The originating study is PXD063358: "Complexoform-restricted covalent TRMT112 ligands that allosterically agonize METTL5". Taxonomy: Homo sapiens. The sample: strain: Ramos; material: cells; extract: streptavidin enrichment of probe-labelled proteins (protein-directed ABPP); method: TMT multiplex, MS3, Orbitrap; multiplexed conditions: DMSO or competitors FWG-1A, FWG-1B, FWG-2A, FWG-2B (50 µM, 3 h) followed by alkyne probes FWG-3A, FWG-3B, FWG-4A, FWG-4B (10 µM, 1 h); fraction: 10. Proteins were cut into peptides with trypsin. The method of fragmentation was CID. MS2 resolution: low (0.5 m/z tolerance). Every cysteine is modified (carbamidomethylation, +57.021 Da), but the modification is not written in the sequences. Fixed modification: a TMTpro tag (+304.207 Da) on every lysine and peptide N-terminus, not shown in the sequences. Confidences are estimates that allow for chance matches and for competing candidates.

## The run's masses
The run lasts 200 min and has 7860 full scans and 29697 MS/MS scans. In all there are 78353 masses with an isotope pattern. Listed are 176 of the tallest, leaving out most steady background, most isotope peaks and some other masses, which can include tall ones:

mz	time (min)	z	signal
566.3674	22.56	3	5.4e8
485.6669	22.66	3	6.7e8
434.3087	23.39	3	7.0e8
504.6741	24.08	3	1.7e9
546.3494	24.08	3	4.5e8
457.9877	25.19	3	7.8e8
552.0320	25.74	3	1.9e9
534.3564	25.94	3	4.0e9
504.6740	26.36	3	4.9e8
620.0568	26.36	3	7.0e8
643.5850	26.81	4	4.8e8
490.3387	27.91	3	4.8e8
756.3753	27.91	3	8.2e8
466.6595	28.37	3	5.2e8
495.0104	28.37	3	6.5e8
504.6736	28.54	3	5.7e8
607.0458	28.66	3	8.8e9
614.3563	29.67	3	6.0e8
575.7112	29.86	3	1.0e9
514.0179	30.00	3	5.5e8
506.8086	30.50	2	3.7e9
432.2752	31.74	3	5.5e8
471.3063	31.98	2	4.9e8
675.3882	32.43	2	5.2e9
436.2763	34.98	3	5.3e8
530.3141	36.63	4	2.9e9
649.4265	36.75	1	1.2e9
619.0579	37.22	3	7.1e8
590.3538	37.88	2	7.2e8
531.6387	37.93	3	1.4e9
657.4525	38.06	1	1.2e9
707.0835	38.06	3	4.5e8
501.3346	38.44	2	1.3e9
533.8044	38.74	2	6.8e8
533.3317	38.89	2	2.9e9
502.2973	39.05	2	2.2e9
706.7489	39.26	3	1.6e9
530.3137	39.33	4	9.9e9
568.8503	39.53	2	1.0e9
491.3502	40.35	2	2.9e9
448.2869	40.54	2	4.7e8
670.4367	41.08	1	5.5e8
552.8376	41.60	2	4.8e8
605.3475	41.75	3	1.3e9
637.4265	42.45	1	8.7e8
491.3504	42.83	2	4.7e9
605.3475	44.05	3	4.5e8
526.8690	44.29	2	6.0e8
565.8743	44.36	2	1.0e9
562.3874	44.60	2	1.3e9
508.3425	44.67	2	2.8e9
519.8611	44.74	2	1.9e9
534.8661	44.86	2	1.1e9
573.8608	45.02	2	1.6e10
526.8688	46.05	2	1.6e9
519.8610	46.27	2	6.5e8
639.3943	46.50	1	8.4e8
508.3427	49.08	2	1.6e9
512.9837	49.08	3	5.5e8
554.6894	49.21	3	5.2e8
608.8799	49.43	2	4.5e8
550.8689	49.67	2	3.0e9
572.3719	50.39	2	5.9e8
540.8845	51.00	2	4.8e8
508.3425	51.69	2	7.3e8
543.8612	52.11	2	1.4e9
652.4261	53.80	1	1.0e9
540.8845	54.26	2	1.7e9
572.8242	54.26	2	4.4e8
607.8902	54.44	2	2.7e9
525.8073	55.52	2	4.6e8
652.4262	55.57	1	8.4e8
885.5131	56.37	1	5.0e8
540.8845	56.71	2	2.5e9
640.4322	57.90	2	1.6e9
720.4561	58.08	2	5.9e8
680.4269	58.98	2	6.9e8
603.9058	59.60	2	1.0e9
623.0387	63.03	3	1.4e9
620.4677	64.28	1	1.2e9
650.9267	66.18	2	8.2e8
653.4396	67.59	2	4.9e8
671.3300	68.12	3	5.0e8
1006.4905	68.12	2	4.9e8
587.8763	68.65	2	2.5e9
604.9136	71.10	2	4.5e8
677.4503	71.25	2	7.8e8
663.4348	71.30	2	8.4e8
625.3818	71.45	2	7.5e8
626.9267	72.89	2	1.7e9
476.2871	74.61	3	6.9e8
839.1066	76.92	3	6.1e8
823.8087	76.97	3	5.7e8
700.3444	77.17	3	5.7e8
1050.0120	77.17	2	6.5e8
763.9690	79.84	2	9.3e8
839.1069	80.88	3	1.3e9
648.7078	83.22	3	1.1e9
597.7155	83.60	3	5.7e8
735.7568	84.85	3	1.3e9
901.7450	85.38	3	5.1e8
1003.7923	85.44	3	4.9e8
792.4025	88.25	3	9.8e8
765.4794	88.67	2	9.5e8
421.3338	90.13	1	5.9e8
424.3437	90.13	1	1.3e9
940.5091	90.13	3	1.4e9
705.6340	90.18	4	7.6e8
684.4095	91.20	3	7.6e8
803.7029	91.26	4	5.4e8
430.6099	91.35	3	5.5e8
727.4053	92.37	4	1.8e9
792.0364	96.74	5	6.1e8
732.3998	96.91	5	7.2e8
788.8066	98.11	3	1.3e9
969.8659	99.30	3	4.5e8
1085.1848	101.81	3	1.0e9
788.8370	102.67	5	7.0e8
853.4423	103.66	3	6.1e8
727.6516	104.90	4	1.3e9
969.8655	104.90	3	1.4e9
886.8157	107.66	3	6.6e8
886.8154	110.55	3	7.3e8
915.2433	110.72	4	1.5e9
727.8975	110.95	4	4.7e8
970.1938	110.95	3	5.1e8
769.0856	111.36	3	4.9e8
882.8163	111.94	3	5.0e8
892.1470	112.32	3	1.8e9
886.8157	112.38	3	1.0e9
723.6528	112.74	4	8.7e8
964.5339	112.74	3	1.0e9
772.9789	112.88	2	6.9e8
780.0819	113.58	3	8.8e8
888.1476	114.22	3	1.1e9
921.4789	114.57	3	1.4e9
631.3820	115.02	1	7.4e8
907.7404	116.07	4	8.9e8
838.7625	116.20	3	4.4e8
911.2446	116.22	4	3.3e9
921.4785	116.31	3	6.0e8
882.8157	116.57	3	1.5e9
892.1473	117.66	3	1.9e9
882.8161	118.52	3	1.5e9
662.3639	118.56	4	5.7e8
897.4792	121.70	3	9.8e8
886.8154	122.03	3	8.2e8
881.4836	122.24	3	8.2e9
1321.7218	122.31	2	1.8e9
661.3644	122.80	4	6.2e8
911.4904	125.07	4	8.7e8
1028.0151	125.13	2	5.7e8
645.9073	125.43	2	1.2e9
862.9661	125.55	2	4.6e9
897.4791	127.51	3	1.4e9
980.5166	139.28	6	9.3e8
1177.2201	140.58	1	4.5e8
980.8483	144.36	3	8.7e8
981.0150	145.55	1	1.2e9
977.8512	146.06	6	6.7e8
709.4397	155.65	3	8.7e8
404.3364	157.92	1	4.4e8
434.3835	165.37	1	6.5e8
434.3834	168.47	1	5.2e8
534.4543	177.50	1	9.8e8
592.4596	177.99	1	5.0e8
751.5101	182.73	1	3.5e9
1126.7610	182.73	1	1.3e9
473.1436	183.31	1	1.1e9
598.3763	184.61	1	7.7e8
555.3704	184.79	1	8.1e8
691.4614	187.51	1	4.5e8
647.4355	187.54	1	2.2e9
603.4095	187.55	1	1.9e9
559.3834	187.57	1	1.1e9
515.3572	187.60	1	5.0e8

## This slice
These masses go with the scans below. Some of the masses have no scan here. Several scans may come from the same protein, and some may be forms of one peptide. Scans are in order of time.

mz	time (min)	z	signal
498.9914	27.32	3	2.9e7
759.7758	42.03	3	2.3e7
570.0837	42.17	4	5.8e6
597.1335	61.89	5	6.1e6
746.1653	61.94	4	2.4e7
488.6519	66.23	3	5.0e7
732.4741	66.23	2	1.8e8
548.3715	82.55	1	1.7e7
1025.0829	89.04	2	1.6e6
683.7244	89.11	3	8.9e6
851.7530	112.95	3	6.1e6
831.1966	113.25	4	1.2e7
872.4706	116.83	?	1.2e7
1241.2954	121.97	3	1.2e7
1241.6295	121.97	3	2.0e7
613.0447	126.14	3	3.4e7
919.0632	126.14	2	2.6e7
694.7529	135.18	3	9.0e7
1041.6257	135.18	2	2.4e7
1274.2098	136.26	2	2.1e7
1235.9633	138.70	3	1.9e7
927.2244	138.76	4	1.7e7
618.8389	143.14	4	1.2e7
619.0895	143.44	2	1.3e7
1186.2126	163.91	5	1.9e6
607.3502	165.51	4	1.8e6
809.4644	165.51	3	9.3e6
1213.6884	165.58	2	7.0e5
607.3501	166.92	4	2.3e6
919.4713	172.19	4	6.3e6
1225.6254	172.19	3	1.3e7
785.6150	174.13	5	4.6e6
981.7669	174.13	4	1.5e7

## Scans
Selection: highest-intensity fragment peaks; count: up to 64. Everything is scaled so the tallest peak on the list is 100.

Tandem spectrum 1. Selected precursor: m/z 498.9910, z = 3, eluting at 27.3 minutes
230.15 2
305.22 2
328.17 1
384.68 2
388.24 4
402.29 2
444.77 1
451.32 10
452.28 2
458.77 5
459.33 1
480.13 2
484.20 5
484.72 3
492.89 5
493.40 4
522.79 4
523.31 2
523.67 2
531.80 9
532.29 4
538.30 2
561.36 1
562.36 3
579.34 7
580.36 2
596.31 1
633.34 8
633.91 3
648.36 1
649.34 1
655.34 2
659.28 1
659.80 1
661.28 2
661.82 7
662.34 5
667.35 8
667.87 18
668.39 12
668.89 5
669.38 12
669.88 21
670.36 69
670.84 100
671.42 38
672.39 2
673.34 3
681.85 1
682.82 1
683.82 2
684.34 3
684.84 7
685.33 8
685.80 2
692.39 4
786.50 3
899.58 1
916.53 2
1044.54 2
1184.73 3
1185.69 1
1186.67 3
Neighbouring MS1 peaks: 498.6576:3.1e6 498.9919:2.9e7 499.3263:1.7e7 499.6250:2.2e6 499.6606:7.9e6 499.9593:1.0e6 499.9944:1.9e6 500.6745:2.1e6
Ion assignments:
* 402.29 = b4^2
* 451.32 = y1
* 452.28 = y1+i
* 458.77 = b5^2
* 522.79 = b6^2
* 562.36 = y2-NH3
* 579.34 = y2
* 580.36 = y2+i
* 662.34 = a3
* 673.34 = b3-NH3
* 692.39 = y3
* 786.50 = b4-NH3
Best candidate: RQTLLQK - 90%
Protein: Gem-associated protein 4 (GEMIN4, P57678)

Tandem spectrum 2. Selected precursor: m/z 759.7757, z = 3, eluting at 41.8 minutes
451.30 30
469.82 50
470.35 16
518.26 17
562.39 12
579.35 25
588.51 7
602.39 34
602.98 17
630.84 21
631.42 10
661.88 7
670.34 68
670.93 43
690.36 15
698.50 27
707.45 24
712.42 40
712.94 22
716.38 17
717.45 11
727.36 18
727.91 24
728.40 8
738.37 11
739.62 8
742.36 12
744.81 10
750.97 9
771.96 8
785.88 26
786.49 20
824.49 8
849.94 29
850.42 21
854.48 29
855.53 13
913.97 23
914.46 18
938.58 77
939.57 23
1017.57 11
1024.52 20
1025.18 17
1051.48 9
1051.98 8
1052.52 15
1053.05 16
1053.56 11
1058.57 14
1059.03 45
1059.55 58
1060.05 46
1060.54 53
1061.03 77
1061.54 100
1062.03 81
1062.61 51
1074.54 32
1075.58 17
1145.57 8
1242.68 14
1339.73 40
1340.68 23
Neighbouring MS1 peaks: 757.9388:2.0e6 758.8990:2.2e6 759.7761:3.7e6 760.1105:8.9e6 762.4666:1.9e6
Ion assignments:
* 451.30 = y1
* 469.82 = b3^2
* 518.26 = b4^2
* 579.35 = y2
* 602.39 = b6^2
* 630.84 = b7^2
* 670.34 = y9^2
* 690.36 = y3-NH3
* 707.45 = y3
* 712.42 = b8^2
* 727.36 = y10^2
* 785.88 = b9^2
* 824.49 = b2
* 849.94 = b10^2
* 854.48 = y4
* 855.53 = y4+i
* 913.97 = b11^2
* 938.58 = b3
* 939.57 = b3+i
* 1017.57 = y5
* 1074.54 = y6
* 1075.58 = y6+i
* 1145.57 = y7
* 1242.68 = y8
* 1339.73 = y9
* 1340.68 = y9+i
Best candidate: SKNPPAGYFQQK - 99%
Protein: DENN domain-containing protein 2D (DENND2D, Q9H6A0)

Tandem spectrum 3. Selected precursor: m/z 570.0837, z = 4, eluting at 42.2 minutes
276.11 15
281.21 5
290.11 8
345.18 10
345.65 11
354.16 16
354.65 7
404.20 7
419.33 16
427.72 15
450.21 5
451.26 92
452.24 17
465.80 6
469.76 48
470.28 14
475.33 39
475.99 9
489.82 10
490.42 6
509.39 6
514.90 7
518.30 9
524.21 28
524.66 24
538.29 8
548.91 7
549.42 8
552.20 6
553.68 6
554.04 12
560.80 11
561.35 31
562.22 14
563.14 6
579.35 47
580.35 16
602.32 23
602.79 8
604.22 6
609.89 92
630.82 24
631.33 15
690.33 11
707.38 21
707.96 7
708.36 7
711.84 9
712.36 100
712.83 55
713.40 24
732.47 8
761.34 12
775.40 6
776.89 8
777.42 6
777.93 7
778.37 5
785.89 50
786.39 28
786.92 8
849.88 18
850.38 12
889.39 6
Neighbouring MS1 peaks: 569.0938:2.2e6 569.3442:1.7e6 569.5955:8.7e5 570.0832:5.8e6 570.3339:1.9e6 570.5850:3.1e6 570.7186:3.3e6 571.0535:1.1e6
The same neutral mass as scan 2, at another charge and at about the same time. Recurring here: scan 2's b6^2, b7^2, b8^2, b9^2, b10^2, y1, y2 and y3.
Ion assignments:
* 290.11 = y2^2
* 354.16 = y3^2
* 427.72 = y4^2
* 451.26 = y1
* 452.24 = y1+i
* 469.76 = b3^2
* 518.30 = b4^2
* 538.29 = y6^2
* 561.35 = y2-H2O
* 562.22 = y2-H2O+i
* 579.35 = y2
* 580.35 = y2+i
* 602.32 = b6^2
* 630.82 = b7^2
* 690.33 = y3-NH3
* 707.38 = y3
* 712.36 = b8^2
* 785.89 = b9^2
* 849.88 = b10^2
Best candidate: SKNPPAGYFQQK - 99%
Protein: DENN domain-containing protein 2D (DENND2D, Q9H6A0)

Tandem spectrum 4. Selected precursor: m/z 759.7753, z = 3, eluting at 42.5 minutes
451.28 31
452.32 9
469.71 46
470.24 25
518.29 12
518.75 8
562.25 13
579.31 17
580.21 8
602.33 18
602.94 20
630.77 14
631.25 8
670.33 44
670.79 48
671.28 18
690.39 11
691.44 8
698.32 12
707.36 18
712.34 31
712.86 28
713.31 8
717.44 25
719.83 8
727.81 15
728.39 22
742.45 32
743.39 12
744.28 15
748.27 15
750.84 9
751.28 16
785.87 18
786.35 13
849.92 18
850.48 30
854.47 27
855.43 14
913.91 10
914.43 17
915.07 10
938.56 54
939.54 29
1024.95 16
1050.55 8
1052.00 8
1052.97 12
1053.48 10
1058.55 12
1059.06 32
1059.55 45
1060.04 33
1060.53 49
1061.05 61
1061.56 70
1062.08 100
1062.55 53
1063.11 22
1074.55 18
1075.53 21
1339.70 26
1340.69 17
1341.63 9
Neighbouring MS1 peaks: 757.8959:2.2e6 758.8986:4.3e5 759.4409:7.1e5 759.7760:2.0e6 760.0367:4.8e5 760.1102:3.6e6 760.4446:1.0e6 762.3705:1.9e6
The same precursor as scan 2. Recurring here: scan 2's y1, y2, y3, y4, y6, y9, y9^2 and y10^2.
Ion assignments:
* 451.28 = y1
* 452.32 = y1+i
* 469.71 = b3^2
* 518.29 = b4^2
* 562.25 = y2-NH3
* 579.31 = y2
* 580.21 = y2+i
* 602.33 = b6^2
* 630.77 = b7^2
* 670.79 = y9^2
* 690.39 = y3-NH3
* 707.36 = y3
* 712.34 = b8^2
* 727.81 = y10^2
* 785.87 = b9^2
* 849.92 = b10^2
* 854.47 = y4
* 855.43 = y4+i
* 914.43 = b11^2
* 938.56 = b3
* 939.54 = b3+i
* 1074.55 = y6
* 1339.70 = y9
* 1340.69 = y9+i
Best candidate: SKNPPAGYFQQK - 99%
Protein: DENN domain-containing protein 2D (DENND2D, Q9H6A0)

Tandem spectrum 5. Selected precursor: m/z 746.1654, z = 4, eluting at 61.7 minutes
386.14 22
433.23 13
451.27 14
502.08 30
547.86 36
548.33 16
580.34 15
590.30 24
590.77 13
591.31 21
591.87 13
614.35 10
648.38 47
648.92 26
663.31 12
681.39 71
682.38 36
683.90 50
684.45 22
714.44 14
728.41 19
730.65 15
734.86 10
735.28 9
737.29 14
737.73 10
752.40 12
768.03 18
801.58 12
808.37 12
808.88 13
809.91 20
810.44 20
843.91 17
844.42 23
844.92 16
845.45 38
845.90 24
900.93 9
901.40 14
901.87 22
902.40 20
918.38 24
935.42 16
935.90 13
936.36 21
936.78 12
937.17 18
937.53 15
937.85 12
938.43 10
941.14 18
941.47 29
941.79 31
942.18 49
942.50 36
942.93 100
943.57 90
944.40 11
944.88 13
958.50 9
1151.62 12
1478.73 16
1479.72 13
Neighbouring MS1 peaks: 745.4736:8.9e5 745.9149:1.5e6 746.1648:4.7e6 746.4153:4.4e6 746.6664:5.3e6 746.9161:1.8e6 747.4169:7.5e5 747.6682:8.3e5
Ion assignments:
* 433.23 = b1
* 451.27 = y1
* 547.86 = y4^2
* 580.34 = b2
* 648.38 = y6^2
* 663.31 = b3-H2O
* 681.39 = b3
* 683.90 = y7^2
* 768.03 = y15^3
* 808.88 = b11^2
* 809.91 = y9^2
* 843.91 = b12^2
* 845.45 = y10^2
* 900.93 = b13^2
* 902.40 = y11^2
* 935.42 = b14-H2O^2
* 944.88 = b14^2
* 958.50 = y12^2
* 1151.62 = y15^2 or a7
* 1478.73 = b10
* 1479.72 = b10+i
Best candidate: QFTPCQLLADHANSPNKK - 99%
Protein: Trifunctional enzyme subunit alpha, mitochondrial (HADHA, P40939)

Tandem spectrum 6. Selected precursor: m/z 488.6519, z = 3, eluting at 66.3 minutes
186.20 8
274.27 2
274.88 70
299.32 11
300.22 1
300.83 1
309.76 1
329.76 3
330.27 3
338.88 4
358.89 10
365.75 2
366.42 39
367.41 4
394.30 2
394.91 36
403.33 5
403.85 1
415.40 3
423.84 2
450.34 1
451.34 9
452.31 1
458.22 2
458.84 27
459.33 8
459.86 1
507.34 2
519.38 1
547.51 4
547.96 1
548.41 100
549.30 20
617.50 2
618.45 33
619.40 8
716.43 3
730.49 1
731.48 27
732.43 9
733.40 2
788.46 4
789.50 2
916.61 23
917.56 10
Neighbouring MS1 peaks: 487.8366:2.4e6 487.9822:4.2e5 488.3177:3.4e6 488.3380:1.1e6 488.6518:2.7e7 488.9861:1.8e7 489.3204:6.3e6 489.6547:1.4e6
Ion assignments:
* 274.88 = y2^2
* 366.42 = y4^2 or b5^2
* 451.34 = y1
* 452.31 = y1+i
* 458.84 = b7^2
* 548.41 = y2
* 549.30 = y2+i
* 916.61 = b7
* 917.56 = b7+i
Best candidate: IASGVIAPK - 90%
Protein: Transmembrane protease serine 11A (TMPRSS11A, Q6ZMR5)

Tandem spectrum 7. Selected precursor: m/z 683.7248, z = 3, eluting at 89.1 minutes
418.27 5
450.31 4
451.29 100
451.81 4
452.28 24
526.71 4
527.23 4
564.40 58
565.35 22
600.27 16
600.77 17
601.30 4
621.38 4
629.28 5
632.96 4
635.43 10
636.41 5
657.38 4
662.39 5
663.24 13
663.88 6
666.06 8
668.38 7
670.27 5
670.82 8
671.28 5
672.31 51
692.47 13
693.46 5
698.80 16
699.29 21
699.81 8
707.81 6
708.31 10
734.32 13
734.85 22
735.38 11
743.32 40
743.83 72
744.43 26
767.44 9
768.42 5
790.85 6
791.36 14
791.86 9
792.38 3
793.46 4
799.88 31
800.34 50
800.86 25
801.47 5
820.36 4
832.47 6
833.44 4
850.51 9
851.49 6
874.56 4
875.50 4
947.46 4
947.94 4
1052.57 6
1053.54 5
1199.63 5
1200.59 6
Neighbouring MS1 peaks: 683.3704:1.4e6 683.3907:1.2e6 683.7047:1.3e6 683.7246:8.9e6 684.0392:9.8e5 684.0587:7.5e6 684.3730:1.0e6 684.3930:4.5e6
Ion assignments:
* 418.27 = b1
* 451.29 = y1
* 564.40 = y2
* 565.35 = y2+i
* 600.77 = b8^2
* 635.43 = y3
* 636.41 = y3+i
* 668.38 = b3
* 692.47 = y4
* 693.46 = y4+i
* 698.80 = b11-H2O^2
* 708.31 = b11^2
* 734.32 = b12-H2O^2
* 743.83 = b12^2
* 767.44 = b4
* 768.42 = b4+i
* 791.36 = b13-H2O^2 or b13-NH3^2
* 793.46 = y5
* 800.34 = b13^2
* 832.47 = y6-H2O
* 833.44 = y6-H2O+i
* 850.51 = y6
* 851.49 = y6+i
* 1052.57 = b7
* 1053.54 = b7+i
* 1199.63 = b8
Best candidate: LSYVGNNFGTGALK - 99%
Protein: DNA-directed RNA polymerase I subunit RPA49 (POLR1E, Q9GZS1)

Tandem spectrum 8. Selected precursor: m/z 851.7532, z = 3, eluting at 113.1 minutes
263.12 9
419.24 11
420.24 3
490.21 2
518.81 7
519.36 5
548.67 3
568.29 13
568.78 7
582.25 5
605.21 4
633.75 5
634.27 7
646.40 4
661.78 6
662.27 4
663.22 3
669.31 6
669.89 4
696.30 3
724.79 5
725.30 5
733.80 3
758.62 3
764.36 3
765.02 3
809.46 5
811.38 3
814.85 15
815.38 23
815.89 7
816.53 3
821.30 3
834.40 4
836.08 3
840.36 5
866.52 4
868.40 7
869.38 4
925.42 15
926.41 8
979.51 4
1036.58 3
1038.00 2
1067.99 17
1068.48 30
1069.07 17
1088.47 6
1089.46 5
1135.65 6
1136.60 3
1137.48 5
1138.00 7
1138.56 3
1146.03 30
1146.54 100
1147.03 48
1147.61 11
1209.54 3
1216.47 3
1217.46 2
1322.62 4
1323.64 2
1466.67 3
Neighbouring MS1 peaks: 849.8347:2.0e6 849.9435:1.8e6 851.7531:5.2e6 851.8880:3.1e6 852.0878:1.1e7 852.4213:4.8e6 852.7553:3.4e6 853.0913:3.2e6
Ion assignments:
* 263.12 = y2
* 419.24 = y3
* 420.24 = y3+i
* 568.29 = b9^2
* 582.25 = y4
* 646.40 = b4
* 696.30 = y5
* 809.46 = b5
* 811.38 = y6
* 815.38 = b13^2
* 834.40 = b14-H2O^2
* 866.52 = b6
* 868.40 = y7
* 869.38 = y7+i
* 925.42 = y8
* 926.41 = y8+i
* 979.51 = b7
* 1036.58 = b8
* 1068.48 = b18^2
* 1088.47 = y9
* 1135.65 = b9
* 1136.60 = b9+i
* 1146.54 = b19^2
* 1216.47 = y10
Best candidate: QAAAYGLGVMAQYGGDNYRPF - 99%
Protein: Importin-5 (IPO5, O00410)

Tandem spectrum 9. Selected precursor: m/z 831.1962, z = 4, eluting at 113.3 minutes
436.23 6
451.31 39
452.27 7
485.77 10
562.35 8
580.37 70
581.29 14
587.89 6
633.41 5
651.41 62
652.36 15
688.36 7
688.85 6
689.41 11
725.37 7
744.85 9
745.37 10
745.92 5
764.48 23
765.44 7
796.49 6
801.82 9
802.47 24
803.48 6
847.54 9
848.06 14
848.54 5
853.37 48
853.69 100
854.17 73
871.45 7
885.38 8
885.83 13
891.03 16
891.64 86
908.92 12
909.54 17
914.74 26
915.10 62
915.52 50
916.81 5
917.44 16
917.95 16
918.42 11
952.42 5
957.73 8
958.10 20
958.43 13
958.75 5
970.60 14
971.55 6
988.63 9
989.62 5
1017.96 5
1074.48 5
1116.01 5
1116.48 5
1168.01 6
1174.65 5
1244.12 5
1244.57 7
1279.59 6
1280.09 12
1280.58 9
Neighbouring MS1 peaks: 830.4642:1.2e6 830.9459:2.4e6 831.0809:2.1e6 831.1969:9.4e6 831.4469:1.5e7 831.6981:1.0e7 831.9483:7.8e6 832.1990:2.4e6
Ion assignments:
* 451.31 = y1
* 452.27 = y1+i
* 562.35 = a3 or y2-H2O
* 580.37 = y2
* 581.29 = y2+i
* 633.41 = y3-H2O
* 651.41 = y3
* 652.36 = y3+i
* 689.41 = b4
* 744.85 = y10^2
* 764.48 = y4
* 765.44 = y4+i
* 796.49 = b12^2
* 802.47 = b5
* 803.48 = b5+i
* 917.95 = b14^2
* 970.60 = b7-H2O
* 971.55 = b7-H2O+i
* 988.63 = b7
* 989.62 = b7+i
* 1116.01 = b17^2
* 1174.65 = b8
* 1244.12 = b19^2
* 1280.09 = b20^2
Best candidate: LATVISVWNSDTQNPYHQQALAEK - 99%
Protein: Gem-associated protein 4 (GEMIN4, P57678)

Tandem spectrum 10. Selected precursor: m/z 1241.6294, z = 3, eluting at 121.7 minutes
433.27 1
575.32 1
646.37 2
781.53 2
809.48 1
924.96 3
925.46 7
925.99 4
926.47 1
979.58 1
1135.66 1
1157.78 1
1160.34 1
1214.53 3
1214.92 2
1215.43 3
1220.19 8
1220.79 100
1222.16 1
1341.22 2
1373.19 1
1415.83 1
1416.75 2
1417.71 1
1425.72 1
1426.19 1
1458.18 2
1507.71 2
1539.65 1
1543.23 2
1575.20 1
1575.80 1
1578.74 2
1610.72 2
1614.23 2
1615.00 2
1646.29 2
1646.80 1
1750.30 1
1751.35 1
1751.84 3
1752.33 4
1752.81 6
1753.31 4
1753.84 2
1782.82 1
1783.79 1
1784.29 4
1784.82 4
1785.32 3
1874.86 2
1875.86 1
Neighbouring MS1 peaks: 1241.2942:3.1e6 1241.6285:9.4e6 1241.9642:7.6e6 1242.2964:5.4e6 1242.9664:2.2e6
Ion assignments:
* 925.46 = y15^2
* 1220.79 = y21^2
Best candidate: QAAAYGLGVM(+15.99)AQYGGDNYRPFCTEALPLLVR via the M+1 peak - 90%
Protein: Importin-5 (IPO5, O00410)

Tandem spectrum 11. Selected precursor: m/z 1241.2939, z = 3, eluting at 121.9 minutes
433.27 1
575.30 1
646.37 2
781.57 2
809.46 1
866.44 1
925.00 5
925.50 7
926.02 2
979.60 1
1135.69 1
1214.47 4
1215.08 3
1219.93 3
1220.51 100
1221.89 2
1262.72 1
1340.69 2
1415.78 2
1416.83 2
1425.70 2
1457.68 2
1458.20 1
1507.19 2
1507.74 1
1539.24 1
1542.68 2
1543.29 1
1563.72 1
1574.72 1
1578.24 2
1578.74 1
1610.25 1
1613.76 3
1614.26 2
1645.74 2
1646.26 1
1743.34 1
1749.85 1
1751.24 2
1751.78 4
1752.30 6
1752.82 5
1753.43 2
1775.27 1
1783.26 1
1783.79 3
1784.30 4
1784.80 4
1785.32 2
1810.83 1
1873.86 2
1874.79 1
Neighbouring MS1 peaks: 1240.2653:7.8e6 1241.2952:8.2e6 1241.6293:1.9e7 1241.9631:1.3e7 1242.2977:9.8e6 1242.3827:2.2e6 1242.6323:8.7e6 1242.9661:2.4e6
Ion assignments:
* 925.00 = y15^2
* 1220.51 = y21^2
* 1507.19 = b25^2
* 1645.74 = y30^2
Best candidate: QAAAYGLGVM(+15.99)AQYGGDNYRPFCTEALPLLVR - 90%
Protein: Importin-5 (IPO5, O00410)

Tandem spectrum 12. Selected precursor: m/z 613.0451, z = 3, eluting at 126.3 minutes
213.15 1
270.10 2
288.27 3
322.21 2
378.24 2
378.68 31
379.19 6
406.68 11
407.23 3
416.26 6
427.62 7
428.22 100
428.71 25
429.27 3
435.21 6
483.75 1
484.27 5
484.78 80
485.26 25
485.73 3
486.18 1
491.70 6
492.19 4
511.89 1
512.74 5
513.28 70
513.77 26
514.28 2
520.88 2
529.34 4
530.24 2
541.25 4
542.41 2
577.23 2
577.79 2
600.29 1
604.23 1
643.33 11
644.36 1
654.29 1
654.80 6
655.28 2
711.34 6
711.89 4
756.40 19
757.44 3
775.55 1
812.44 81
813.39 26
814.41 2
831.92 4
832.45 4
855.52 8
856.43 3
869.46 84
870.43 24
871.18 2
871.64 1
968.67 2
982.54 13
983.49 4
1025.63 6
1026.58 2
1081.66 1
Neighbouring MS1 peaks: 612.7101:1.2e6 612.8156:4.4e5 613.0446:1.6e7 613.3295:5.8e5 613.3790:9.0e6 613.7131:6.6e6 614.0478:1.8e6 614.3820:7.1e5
Ion assignments:
* 288.27 = y2
* 378.68 = b5^2
* 406.68 = y7^2
* 416.26 = y3
* 428.22 = b6^2
* 435.21 = y8^2
* 484.78 = b7^2
* 491.70 = y9^2
* 513.28 = b8^2
* 529.34 = y4
* 541.25 = y10^2
* 643.33 = b4
* 644.36 = b4+i
* 711.34 = b12^2
* 756.40 = b5
* 757.44 = b5+i
* 812.44 = y7
* 813.39 = y7+i
* 831.92 = b14^2
* 855.52 = b6
* 856.43 = b6+i
* 869.46 = y8
* 870.43 = y8+i
* 968.67 = b7
* 982.54 = y9
* 983.49 = y9+i
* 1025.63 = b8
* 1026.58 = b8+i
* 1081.66 = y10
Best candidate: GPALLVLGPDAIQLR - 99%
Protein: Docking protein 3 (DOK3, Q7L591)

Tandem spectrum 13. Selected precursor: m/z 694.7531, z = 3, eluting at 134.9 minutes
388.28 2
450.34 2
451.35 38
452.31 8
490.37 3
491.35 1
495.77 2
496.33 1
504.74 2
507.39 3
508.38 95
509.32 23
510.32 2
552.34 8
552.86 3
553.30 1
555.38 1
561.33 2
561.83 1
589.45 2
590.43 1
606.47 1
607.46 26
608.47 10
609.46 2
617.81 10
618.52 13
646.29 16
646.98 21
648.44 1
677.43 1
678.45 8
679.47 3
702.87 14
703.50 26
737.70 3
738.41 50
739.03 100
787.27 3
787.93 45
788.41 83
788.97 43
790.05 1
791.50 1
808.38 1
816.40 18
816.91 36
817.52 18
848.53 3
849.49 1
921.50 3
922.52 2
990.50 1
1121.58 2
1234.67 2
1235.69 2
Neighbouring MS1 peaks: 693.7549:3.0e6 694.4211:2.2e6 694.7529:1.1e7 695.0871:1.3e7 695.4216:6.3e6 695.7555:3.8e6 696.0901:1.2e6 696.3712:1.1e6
Ion assignments:
* 451.35 = y1
* 452.31 = y1+i
* 490.37 = y2-H2O
* 508.38 = y2
* 509.32 = y2+i
* 552.34 = b7-H2O^2
* 561.33 = b7^2
* 607.46 = y3
* 608.47 = y3+i
* 617.81 = b8^2
* 646.29 = b9^2
* 678.45 = y4
* 679.47 = y4+i
* 702.87 = b10^2
* 738.41 = b11^2
* 788.41 = b12^2
* 816.91 = b13^2
* 848.53 = y6
* 849.49 = y6+i
* 921.50 = b5
* 922.52 = b5+i
Best candidate: TIECISLIGLAVGK - 99%
Protein: Importin-5 (IPO5, O00410)

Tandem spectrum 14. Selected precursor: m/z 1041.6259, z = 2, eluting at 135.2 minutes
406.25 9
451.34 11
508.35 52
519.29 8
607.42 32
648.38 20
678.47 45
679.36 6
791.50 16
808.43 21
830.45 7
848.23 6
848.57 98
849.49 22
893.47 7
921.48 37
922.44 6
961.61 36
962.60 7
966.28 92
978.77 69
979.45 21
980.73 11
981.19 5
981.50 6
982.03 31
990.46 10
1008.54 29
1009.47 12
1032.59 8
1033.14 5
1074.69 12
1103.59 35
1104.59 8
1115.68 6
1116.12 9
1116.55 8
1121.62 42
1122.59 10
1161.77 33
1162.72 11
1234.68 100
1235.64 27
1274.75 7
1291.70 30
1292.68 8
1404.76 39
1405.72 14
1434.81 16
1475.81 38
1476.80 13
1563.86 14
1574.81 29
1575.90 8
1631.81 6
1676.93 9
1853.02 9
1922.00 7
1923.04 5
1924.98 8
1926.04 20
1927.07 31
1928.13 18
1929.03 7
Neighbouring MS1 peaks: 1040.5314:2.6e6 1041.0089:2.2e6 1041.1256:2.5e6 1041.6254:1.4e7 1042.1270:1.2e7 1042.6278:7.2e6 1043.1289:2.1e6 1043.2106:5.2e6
The same neutral mass as scan 13, at another charge and at about the same time. The peaks in common include that scan's b5, y1, y2, y3, y4 and y6.
Ion assignments:
* 406.25 = b1
* 451.34 = y1
* 508.35 = y2
* 519.29 = b2
* 607.42 = y3
* 648.38 = b3
* 678.47 = y4
* 679.36 = y4+i
* 791.50 = y5
* 808.43 = b4
* 848.57 = y6
* 849.49 = y6+i
* 893.47 = a5
* 921.48 = b5
* 922.44 = b5+i
* 961.61 = y7
* 962.60 = y7+i
* 990.46 = b6-H2O
* 1008.54 = b6
* 1009.47 = b6+i
* 1032.59 = parent-H2O^2
* 1074.69 = y8
* 1103.59 = b7-H2O
* 1104.59 = b7-H2O+i
* 1121.62 = b7
* 1122.59 = b7+i
* 1161.77 = y9
* 1162.72 = y9+i
* 1234.68 = b8
* 1235.64 = b8+i
* 1274.75 = y10
* 1291.70 = b9
* 1292.68 = b9+i
* 1404.76 = b10
* 1405.72 = b10+i
* 1434.81 = y11
* 1475.81 = b11
* 1476.80 = b11+i
* 1563.86 = y12
* 1574.81 = b12
* 1575.90 = b12+i
* 1631.81 = b13
* 1676.93 = y13
Best candidate: TIECISLIGLAVGK - 99%
Protein: Importin-5 (IPO5, O00410)

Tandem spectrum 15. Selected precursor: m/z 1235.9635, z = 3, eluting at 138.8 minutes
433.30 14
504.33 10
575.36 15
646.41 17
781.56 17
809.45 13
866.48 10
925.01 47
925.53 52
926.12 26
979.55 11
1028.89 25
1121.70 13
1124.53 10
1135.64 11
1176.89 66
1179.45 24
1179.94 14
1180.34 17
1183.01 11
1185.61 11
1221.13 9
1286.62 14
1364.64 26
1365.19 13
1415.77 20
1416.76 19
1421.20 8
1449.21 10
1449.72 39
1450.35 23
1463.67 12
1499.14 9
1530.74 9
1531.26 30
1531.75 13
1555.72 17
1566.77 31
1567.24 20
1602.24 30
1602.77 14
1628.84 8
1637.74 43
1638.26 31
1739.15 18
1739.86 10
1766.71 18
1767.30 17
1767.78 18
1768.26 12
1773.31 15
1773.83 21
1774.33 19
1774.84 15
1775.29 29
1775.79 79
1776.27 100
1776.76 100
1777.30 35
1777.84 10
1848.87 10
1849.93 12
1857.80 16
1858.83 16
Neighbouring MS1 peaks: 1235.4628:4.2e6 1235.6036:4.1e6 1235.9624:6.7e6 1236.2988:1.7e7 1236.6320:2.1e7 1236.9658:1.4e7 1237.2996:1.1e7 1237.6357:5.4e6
Relative to scan 11, this peptide measures about 15.99 Da lighter. The peaks in common include scan 11's y15^2. Shifted by that mass, divided by the ion's charge: scan 11's b25^2 to 1499.14, y30^2 to 1637.74.
Ion assignments:
* 433.30 = b1
* 504.33 = b2
* 575.36 = b3
* 646.41 = b4
* 781.56 = y7
* 809.45 = b5
* 866.48 = b6
* 925.01 = y15^2
* 979.55 = b7
* 1135.64 = b9
* 1286.62 = y22^2
* 1364.64 = y24^2
* 1415.77 = y12
* 1416.76 = y12+i
* 1421.20 = y25^2
* 1449.72 = y26^2
* 1463.67 = b24^2
* 1499.14 = b25^2
* 1530.74 = y27^2
* 1555.72 = b26^2
* 1566.77 = y28^2
* 1602.24 = y29^2
* 1628.84 = b13
* 1637.74 = y30^2
* 1766.71 = b30^2
* 1848.87 = y15
* 1849.93 = y15+i
* 1857.80 = b16
* 1858.83 = b16+i
Best candidate: QAAAYGLGVMAQYGGDNYRPFCTEALPLLVR - 99%
Protein: Importin-5 (IPO5, O00410)

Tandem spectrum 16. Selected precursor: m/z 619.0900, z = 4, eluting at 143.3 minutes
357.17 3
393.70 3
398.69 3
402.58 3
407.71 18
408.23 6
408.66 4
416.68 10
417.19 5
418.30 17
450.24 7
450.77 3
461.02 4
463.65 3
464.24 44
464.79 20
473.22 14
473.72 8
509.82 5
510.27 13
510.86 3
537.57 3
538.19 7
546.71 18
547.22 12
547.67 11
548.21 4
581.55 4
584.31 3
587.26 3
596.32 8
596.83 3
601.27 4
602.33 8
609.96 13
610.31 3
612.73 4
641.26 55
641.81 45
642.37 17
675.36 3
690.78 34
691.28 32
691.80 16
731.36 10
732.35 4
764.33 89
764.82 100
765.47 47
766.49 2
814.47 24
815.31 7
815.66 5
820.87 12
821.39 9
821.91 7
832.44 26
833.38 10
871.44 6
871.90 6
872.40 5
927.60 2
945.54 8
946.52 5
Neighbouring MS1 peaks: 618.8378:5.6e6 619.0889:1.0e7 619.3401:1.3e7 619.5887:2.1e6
Ion assignments:
* 418.30 = b1
* 510.27 = y12^3
* 538.19 = y4
* 584.31 = b3-H2O
* 602.33 = b3
* 641.26 = y10^2
* 675.36 = y5
* 690.78 = y11^2
* 731.36 = b4
* 732.35 = b4+i
* 764.82 = y12^2
* 814.47 = b5-H2O
* 815.31 = b5-H2O+i
* 820.87 = y13^2
* 832.44 = b5
* 833.38 = b5+i
* 871.44 = y14^2
* 945.54 = b6
* 946.52 = b6+i
Best candidate: LPSETIFVGCEFLHHLLR via the M+1 peak - 99%
Protein: Gem-associated protein 4 (GEMIN4, P57678)

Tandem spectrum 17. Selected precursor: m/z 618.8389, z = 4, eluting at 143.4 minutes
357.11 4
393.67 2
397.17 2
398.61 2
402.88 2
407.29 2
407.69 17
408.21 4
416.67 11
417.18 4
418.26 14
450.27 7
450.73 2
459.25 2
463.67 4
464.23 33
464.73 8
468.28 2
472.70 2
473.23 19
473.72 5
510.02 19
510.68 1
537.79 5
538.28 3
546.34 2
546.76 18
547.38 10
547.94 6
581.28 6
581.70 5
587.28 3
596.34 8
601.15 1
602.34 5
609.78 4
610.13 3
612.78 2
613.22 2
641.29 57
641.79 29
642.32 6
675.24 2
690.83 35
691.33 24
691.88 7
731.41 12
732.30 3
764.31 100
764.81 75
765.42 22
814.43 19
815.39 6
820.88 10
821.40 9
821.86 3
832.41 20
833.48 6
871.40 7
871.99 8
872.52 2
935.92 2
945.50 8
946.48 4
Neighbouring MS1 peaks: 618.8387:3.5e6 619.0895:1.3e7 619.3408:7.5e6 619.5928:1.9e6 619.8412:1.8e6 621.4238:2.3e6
Ion assignments:
* 418.26 = b1
* 510.02 = y12^3
* 538.28 = y4
* 602.34 = b3
* 612.78 = y9^2
* 641.29 = y10^2
* 675.24 = y5
* 690.83 = y11^2
* 731.41 = b4
* 732.30 = b4+i
* 764.31 = y12^2
* 814.43 = b5-H2O
* 815.39 = b5-H2O+i
* 820.88 = y13^2
* 832.41 = b5
* 833.48 = b5+i
* 871.40 = y14^2
* 945.50 = b6
* 946.48 = b6+i
Best candidate: LPSETIFVGCEFLHHLLR - 99%
Protein: Gem-associated protein 4 (GEMIN4, P57678)

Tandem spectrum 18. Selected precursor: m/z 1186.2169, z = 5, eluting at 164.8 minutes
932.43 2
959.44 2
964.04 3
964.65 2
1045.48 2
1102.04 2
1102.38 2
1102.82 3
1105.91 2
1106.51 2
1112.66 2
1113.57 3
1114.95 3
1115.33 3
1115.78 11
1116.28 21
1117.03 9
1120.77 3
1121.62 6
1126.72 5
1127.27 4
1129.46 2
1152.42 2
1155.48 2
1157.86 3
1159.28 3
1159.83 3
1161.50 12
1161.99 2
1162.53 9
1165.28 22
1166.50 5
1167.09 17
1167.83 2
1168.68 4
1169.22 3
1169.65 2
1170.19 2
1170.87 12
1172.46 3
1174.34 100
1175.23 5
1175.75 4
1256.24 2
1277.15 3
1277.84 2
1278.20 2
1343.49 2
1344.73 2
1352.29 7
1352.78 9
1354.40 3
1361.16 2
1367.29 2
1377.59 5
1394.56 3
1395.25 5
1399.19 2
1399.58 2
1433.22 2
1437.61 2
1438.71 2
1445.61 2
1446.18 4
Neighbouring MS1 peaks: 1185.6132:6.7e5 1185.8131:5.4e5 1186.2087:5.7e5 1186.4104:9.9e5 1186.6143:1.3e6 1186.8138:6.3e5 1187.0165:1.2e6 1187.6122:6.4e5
Ion assignments: no assignments
Best candidate: not identified

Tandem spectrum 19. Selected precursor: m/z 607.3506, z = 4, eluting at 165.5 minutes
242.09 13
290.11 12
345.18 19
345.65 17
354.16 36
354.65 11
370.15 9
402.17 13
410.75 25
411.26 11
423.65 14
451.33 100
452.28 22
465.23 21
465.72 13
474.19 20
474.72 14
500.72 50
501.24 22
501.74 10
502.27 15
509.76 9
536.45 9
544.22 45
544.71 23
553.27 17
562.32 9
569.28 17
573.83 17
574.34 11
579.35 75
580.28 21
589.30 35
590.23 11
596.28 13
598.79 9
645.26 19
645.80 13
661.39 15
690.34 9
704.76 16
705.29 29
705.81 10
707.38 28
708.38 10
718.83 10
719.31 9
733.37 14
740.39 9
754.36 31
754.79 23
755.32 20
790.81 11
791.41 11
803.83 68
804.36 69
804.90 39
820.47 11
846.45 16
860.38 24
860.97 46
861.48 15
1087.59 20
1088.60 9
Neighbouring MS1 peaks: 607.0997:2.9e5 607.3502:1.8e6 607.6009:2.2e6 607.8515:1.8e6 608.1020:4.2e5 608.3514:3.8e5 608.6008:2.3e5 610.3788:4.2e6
Ion assignments:
* 354.16 = y3^2
* 451.33 = y1
* 452.28 = y1+i
* 544.22 = b8-H2O^2
* 553.27 = b8^2
* 562.32 = y2-NH3
* 579.35 = y2
* 580.28 = y2+i
* 645.26 = b10^2
* 661.39 = y9^2
* 690.34 = y3-NH3
* 704.76 = y10^2
* 707.38 = y3
* 708.38 = y3+i
* 718.83 = b11^2
* 733.37 = b4
* 740.39 = y11^2
* 754.36 = b12^2
* 790.81 = y12^2
* 804.36 = b13^2
* 820.47 = y4
* 846.45 = b5
* 860.97 = b14^2
Best candidate: ALEDITASIAM(+15.99)AVIQQK - 99%
Protein: Gem-associated protein 4 (GEMIN4, P57678)

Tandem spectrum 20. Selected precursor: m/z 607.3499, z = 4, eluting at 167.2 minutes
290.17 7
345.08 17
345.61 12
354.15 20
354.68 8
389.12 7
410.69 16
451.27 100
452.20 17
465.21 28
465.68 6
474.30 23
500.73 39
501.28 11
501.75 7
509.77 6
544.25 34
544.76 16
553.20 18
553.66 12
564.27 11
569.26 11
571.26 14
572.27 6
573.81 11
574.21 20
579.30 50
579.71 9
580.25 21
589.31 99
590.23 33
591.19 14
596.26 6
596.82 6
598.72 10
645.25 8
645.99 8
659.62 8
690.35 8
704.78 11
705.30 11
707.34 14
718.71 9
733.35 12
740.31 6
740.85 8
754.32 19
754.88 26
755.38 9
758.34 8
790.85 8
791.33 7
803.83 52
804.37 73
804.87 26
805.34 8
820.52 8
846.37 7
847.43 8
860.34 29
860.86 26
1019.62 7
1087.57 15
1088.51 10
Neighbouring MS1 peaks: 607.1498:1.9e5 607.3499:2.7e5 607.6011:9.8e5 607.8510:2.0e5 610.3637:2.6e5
Same precursor as scan 19, but 2 min later. The peaks in common include scan 19's b13^2, y1, y2, y3, y4, y10^2, y11^2 and y12^2.
Ion assignments:
* 290.17 = y2^2
* 451.27 = y1
* 452.20 = y1+i
* 544.25 = b8-H2O^2
* 553.20 = b8^2
* 579.30 = y2
* 645.25 = b10^2
* 690.35 = y3-NH3
* 704.78 = y10^2
* 707.34 = y3
* 733.35 = b4
* 740.85 = y11^2
* 754.88 = b12^2
* 790.85 = y12^2
* 804.37 = b13^2
* 820.52 = y4
* 846.37 = b5
* 847.43 = y13^2
* 860.34 = b14^2
* 1087.57 = b8-H2O
* 1088.51 = b8-H2O+i
Best candidate: ALEDITASIAM(+15.99)AVIQQK - 99%
Protein: Gem-associated protein 4 (GEMIN4, P57678)

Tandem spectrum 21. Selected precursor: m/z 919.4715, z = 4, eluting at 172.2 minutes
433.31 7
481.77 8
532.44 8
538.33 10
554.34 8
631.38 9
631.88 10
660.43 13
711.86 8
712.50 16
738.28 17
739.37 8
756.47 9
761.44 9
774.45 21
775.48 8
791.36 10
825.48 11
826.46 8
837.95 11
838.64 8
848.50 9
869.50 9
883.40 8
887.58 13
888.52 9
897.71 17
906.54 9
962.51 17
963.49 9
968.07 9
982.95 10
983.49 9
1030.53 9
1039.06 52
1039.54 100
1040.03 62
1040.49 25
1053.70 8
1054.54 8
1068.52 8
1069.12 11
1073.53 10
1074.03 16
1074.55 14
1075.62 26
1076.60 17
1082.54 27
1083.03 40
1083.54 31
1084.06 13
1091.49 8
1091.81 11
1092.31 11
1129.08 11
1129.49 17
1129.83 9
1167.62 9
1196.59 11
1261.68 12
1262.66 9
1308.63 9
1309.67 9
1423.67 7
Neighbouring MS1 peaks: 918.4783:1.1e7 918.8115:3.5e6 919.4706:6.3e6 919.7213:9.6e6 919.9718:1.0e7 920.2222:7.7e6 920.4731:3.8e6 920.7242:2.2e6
Ion assignments:
* 433.31 = b1
* 481.77 = b7^2
* 532.44 = b2
* 660.43 = b3
* 761.44 = b4
* 774.45 = y7
* 775.48 = y7+i
* 848.50 = b5
* 869.50 = y8-H2O
* 887.58 = y8
* 962.51 = b7
* 963.49 = b7+i
* 1039.06 = b16^2
* 1073.53 = b17-H2O^2
* 1075.62 = b8
* 1076.60 = b8+i
* 1083.03 = b17^2
* 1261.68 = b9
* 1262.66 = b9+i
Best candidate: QVQTSGGLWTECIAQLSPEQQAAIQELLNSA - 90%
Protein: Importin-5 (IPO5, O00410)

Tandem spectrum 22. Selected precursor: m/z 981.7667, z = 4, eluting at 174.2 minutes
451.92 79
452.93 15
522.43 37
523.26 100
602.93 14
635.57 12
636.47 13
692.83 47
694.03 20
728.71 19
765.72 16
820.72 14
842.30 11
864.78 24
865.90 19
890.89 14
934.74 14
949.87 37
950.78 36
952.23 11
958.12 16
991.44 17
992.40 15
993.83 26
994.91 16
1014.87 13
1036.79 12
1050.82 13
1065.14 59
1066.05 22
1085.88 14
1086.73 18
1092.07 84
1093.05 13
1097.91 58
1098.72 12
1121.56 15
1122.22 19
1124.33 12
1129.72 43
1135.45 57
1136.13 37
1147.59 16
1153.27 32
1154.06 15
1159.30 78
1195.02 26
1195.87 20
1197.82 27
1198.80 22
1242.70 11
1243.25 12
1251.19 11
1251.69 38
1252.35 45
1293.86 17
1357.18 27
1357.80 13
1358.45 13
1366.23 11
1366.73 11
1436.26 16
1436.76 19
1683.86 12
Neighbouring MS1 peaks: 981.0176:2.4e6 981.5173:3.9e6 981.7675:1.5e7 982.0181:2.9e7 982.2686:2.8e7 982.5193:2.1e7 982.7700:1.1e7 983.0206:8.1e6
Ion assignments:
* 522.43 = y2
* 635.57 = y3
* 692.83 = y4
* 694.03 = y4+i
* 765.72 = b4
* 820.72 = y5
* 864.78 = b5
* 949.87 = y6
* 991.44 = b15-H2O^2
* 993.83 = b6
* 994.91 = b6+i
* 1036.79 = y7
* 1050.82 = b7
* 1195.02 = b18^2 or y9
* 1197.82 = b8
* 1198.80 = b8+i
* 1357.18 = b21-H2O^2
Best candidate: LLAYVEGFQEDLNTTFNQLTQSASEQGLAK - 90%
Protein: Gem-associated protein 4 (GEMIN4, P57678)

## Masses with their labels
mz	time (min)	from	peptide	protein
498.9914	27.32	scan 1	RQTLLQK	GEMIN4
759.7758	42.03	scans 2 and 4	SKNPPAGYFQQK	DENND2D
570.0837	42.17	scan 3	SKNPPAGYFQQK	DENND2D
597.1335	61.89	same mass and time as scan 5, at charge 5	QFTPCQLLADHANSPNKK	HADHA
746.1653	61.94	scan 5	QFTPCQLLADHANSPNKK	HADHA
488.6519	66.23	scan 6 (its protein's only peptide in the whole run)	IASGVIAPK	TMPRSS11A (rests on one peptide)
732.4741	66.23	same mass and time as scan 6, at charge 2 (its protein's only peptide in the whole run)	IASGVIAPK	TMPRSS11A (rests on one peptide)
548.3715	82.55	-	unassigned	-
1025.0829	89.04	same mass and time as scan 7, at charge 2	LSYVGNNFGTGALK	POLR1E
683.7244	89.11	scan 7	LSYVGNNFGTGALK	POLR1E
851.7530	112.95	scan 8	QAAAYGLGVMAQYGGDNYRPF	IPO5
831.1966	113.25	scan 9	LATVISVWNSDTQNPYHQQALAEK	GEMIN4
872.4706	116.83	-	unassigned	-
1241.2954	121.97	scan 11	QAAAYGLGVM(+15.99)AQYGGDNYRPFCTEALPLLVR	IPO5
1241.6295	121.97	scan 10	QAAAYGLGVM(+15.99)AQYGGDNYRPFCTEALPLLVR via the M+1 peak	IPO5
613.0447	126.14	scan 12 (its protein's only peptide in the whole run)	GPALLVLGPDAIQLR	DOK3 (rests on one peptide)
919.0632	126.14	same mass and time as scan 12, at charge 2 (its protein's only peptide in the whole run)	GPALLVLGPDAIQLR	DOK3 (rests on one peptide)
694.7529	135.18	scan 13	TIECISLIGLAVGK	IPO5
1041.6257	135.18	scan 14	TIECISLIGLAVGK	IPO5
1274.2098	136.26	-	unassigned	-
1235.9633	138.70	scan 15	QAAAYGLGVMAQYGGDNYRPFCTEALPLLVR	IPO5
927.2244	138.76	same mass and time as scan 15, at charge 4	QAAAYGLGVMAQYGGDNYRPFCTEALPLLVR	IPO5
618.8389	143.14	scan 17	LPSETIFVGCEFLHHLLR	GEMIN4
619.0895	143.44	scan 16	LPSETIFVGCEFLHHLLR via the M+1 peak	GEMIN4
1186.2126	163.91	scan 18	unassigned	-
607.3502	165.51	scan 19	ALEDITASIAM(+15.99)AVIQQK	GEMIN4
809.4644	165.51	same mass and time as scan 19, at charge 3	ALEDITASIAM(+15.99)AVIQQK	GEMIN4
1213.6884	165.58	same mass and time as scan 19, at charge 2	ALEDITASIAM(+15.99)AVIQQK	GEMIN4
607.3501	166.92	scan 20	ALEDITASIAM(+15.99)AVIQQK	GEMIN4
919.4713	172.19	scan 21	QVQTSGGLWTECIAQLSPEQQAAIQELLNSA	IPO5
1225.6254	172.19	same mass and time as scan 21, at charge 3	QVQTSGGLWTECIAQLSPEQQAAIQELLNSA	IPO5
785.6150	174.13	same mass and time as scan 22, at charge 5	LLAYVEGFQEDLNTTFNQLTQSASEQGLAK	GEMIN4
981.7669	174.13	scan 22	LLAYVEGFQEDLNTTFNQLTQSASEQGLAK	GEMIN4

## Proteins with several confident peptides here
- Scans 1, 9, 16, 17, 19, 20 and 22: 5 peptides of Gem-associated protein 4 (GEMIN4, P57678). These scans cover residues 269-292, 308-325, 398-414, 515-544 and 1048-1054 of its 1058 residues.
- Scans 8, 10, 11, 13, 14, 15 and 21: 4 peptides of Importin-5 (IPO5, O00410). These scans cover residues 557-570, 923-953 and 1067-1097 of its 1097 residues.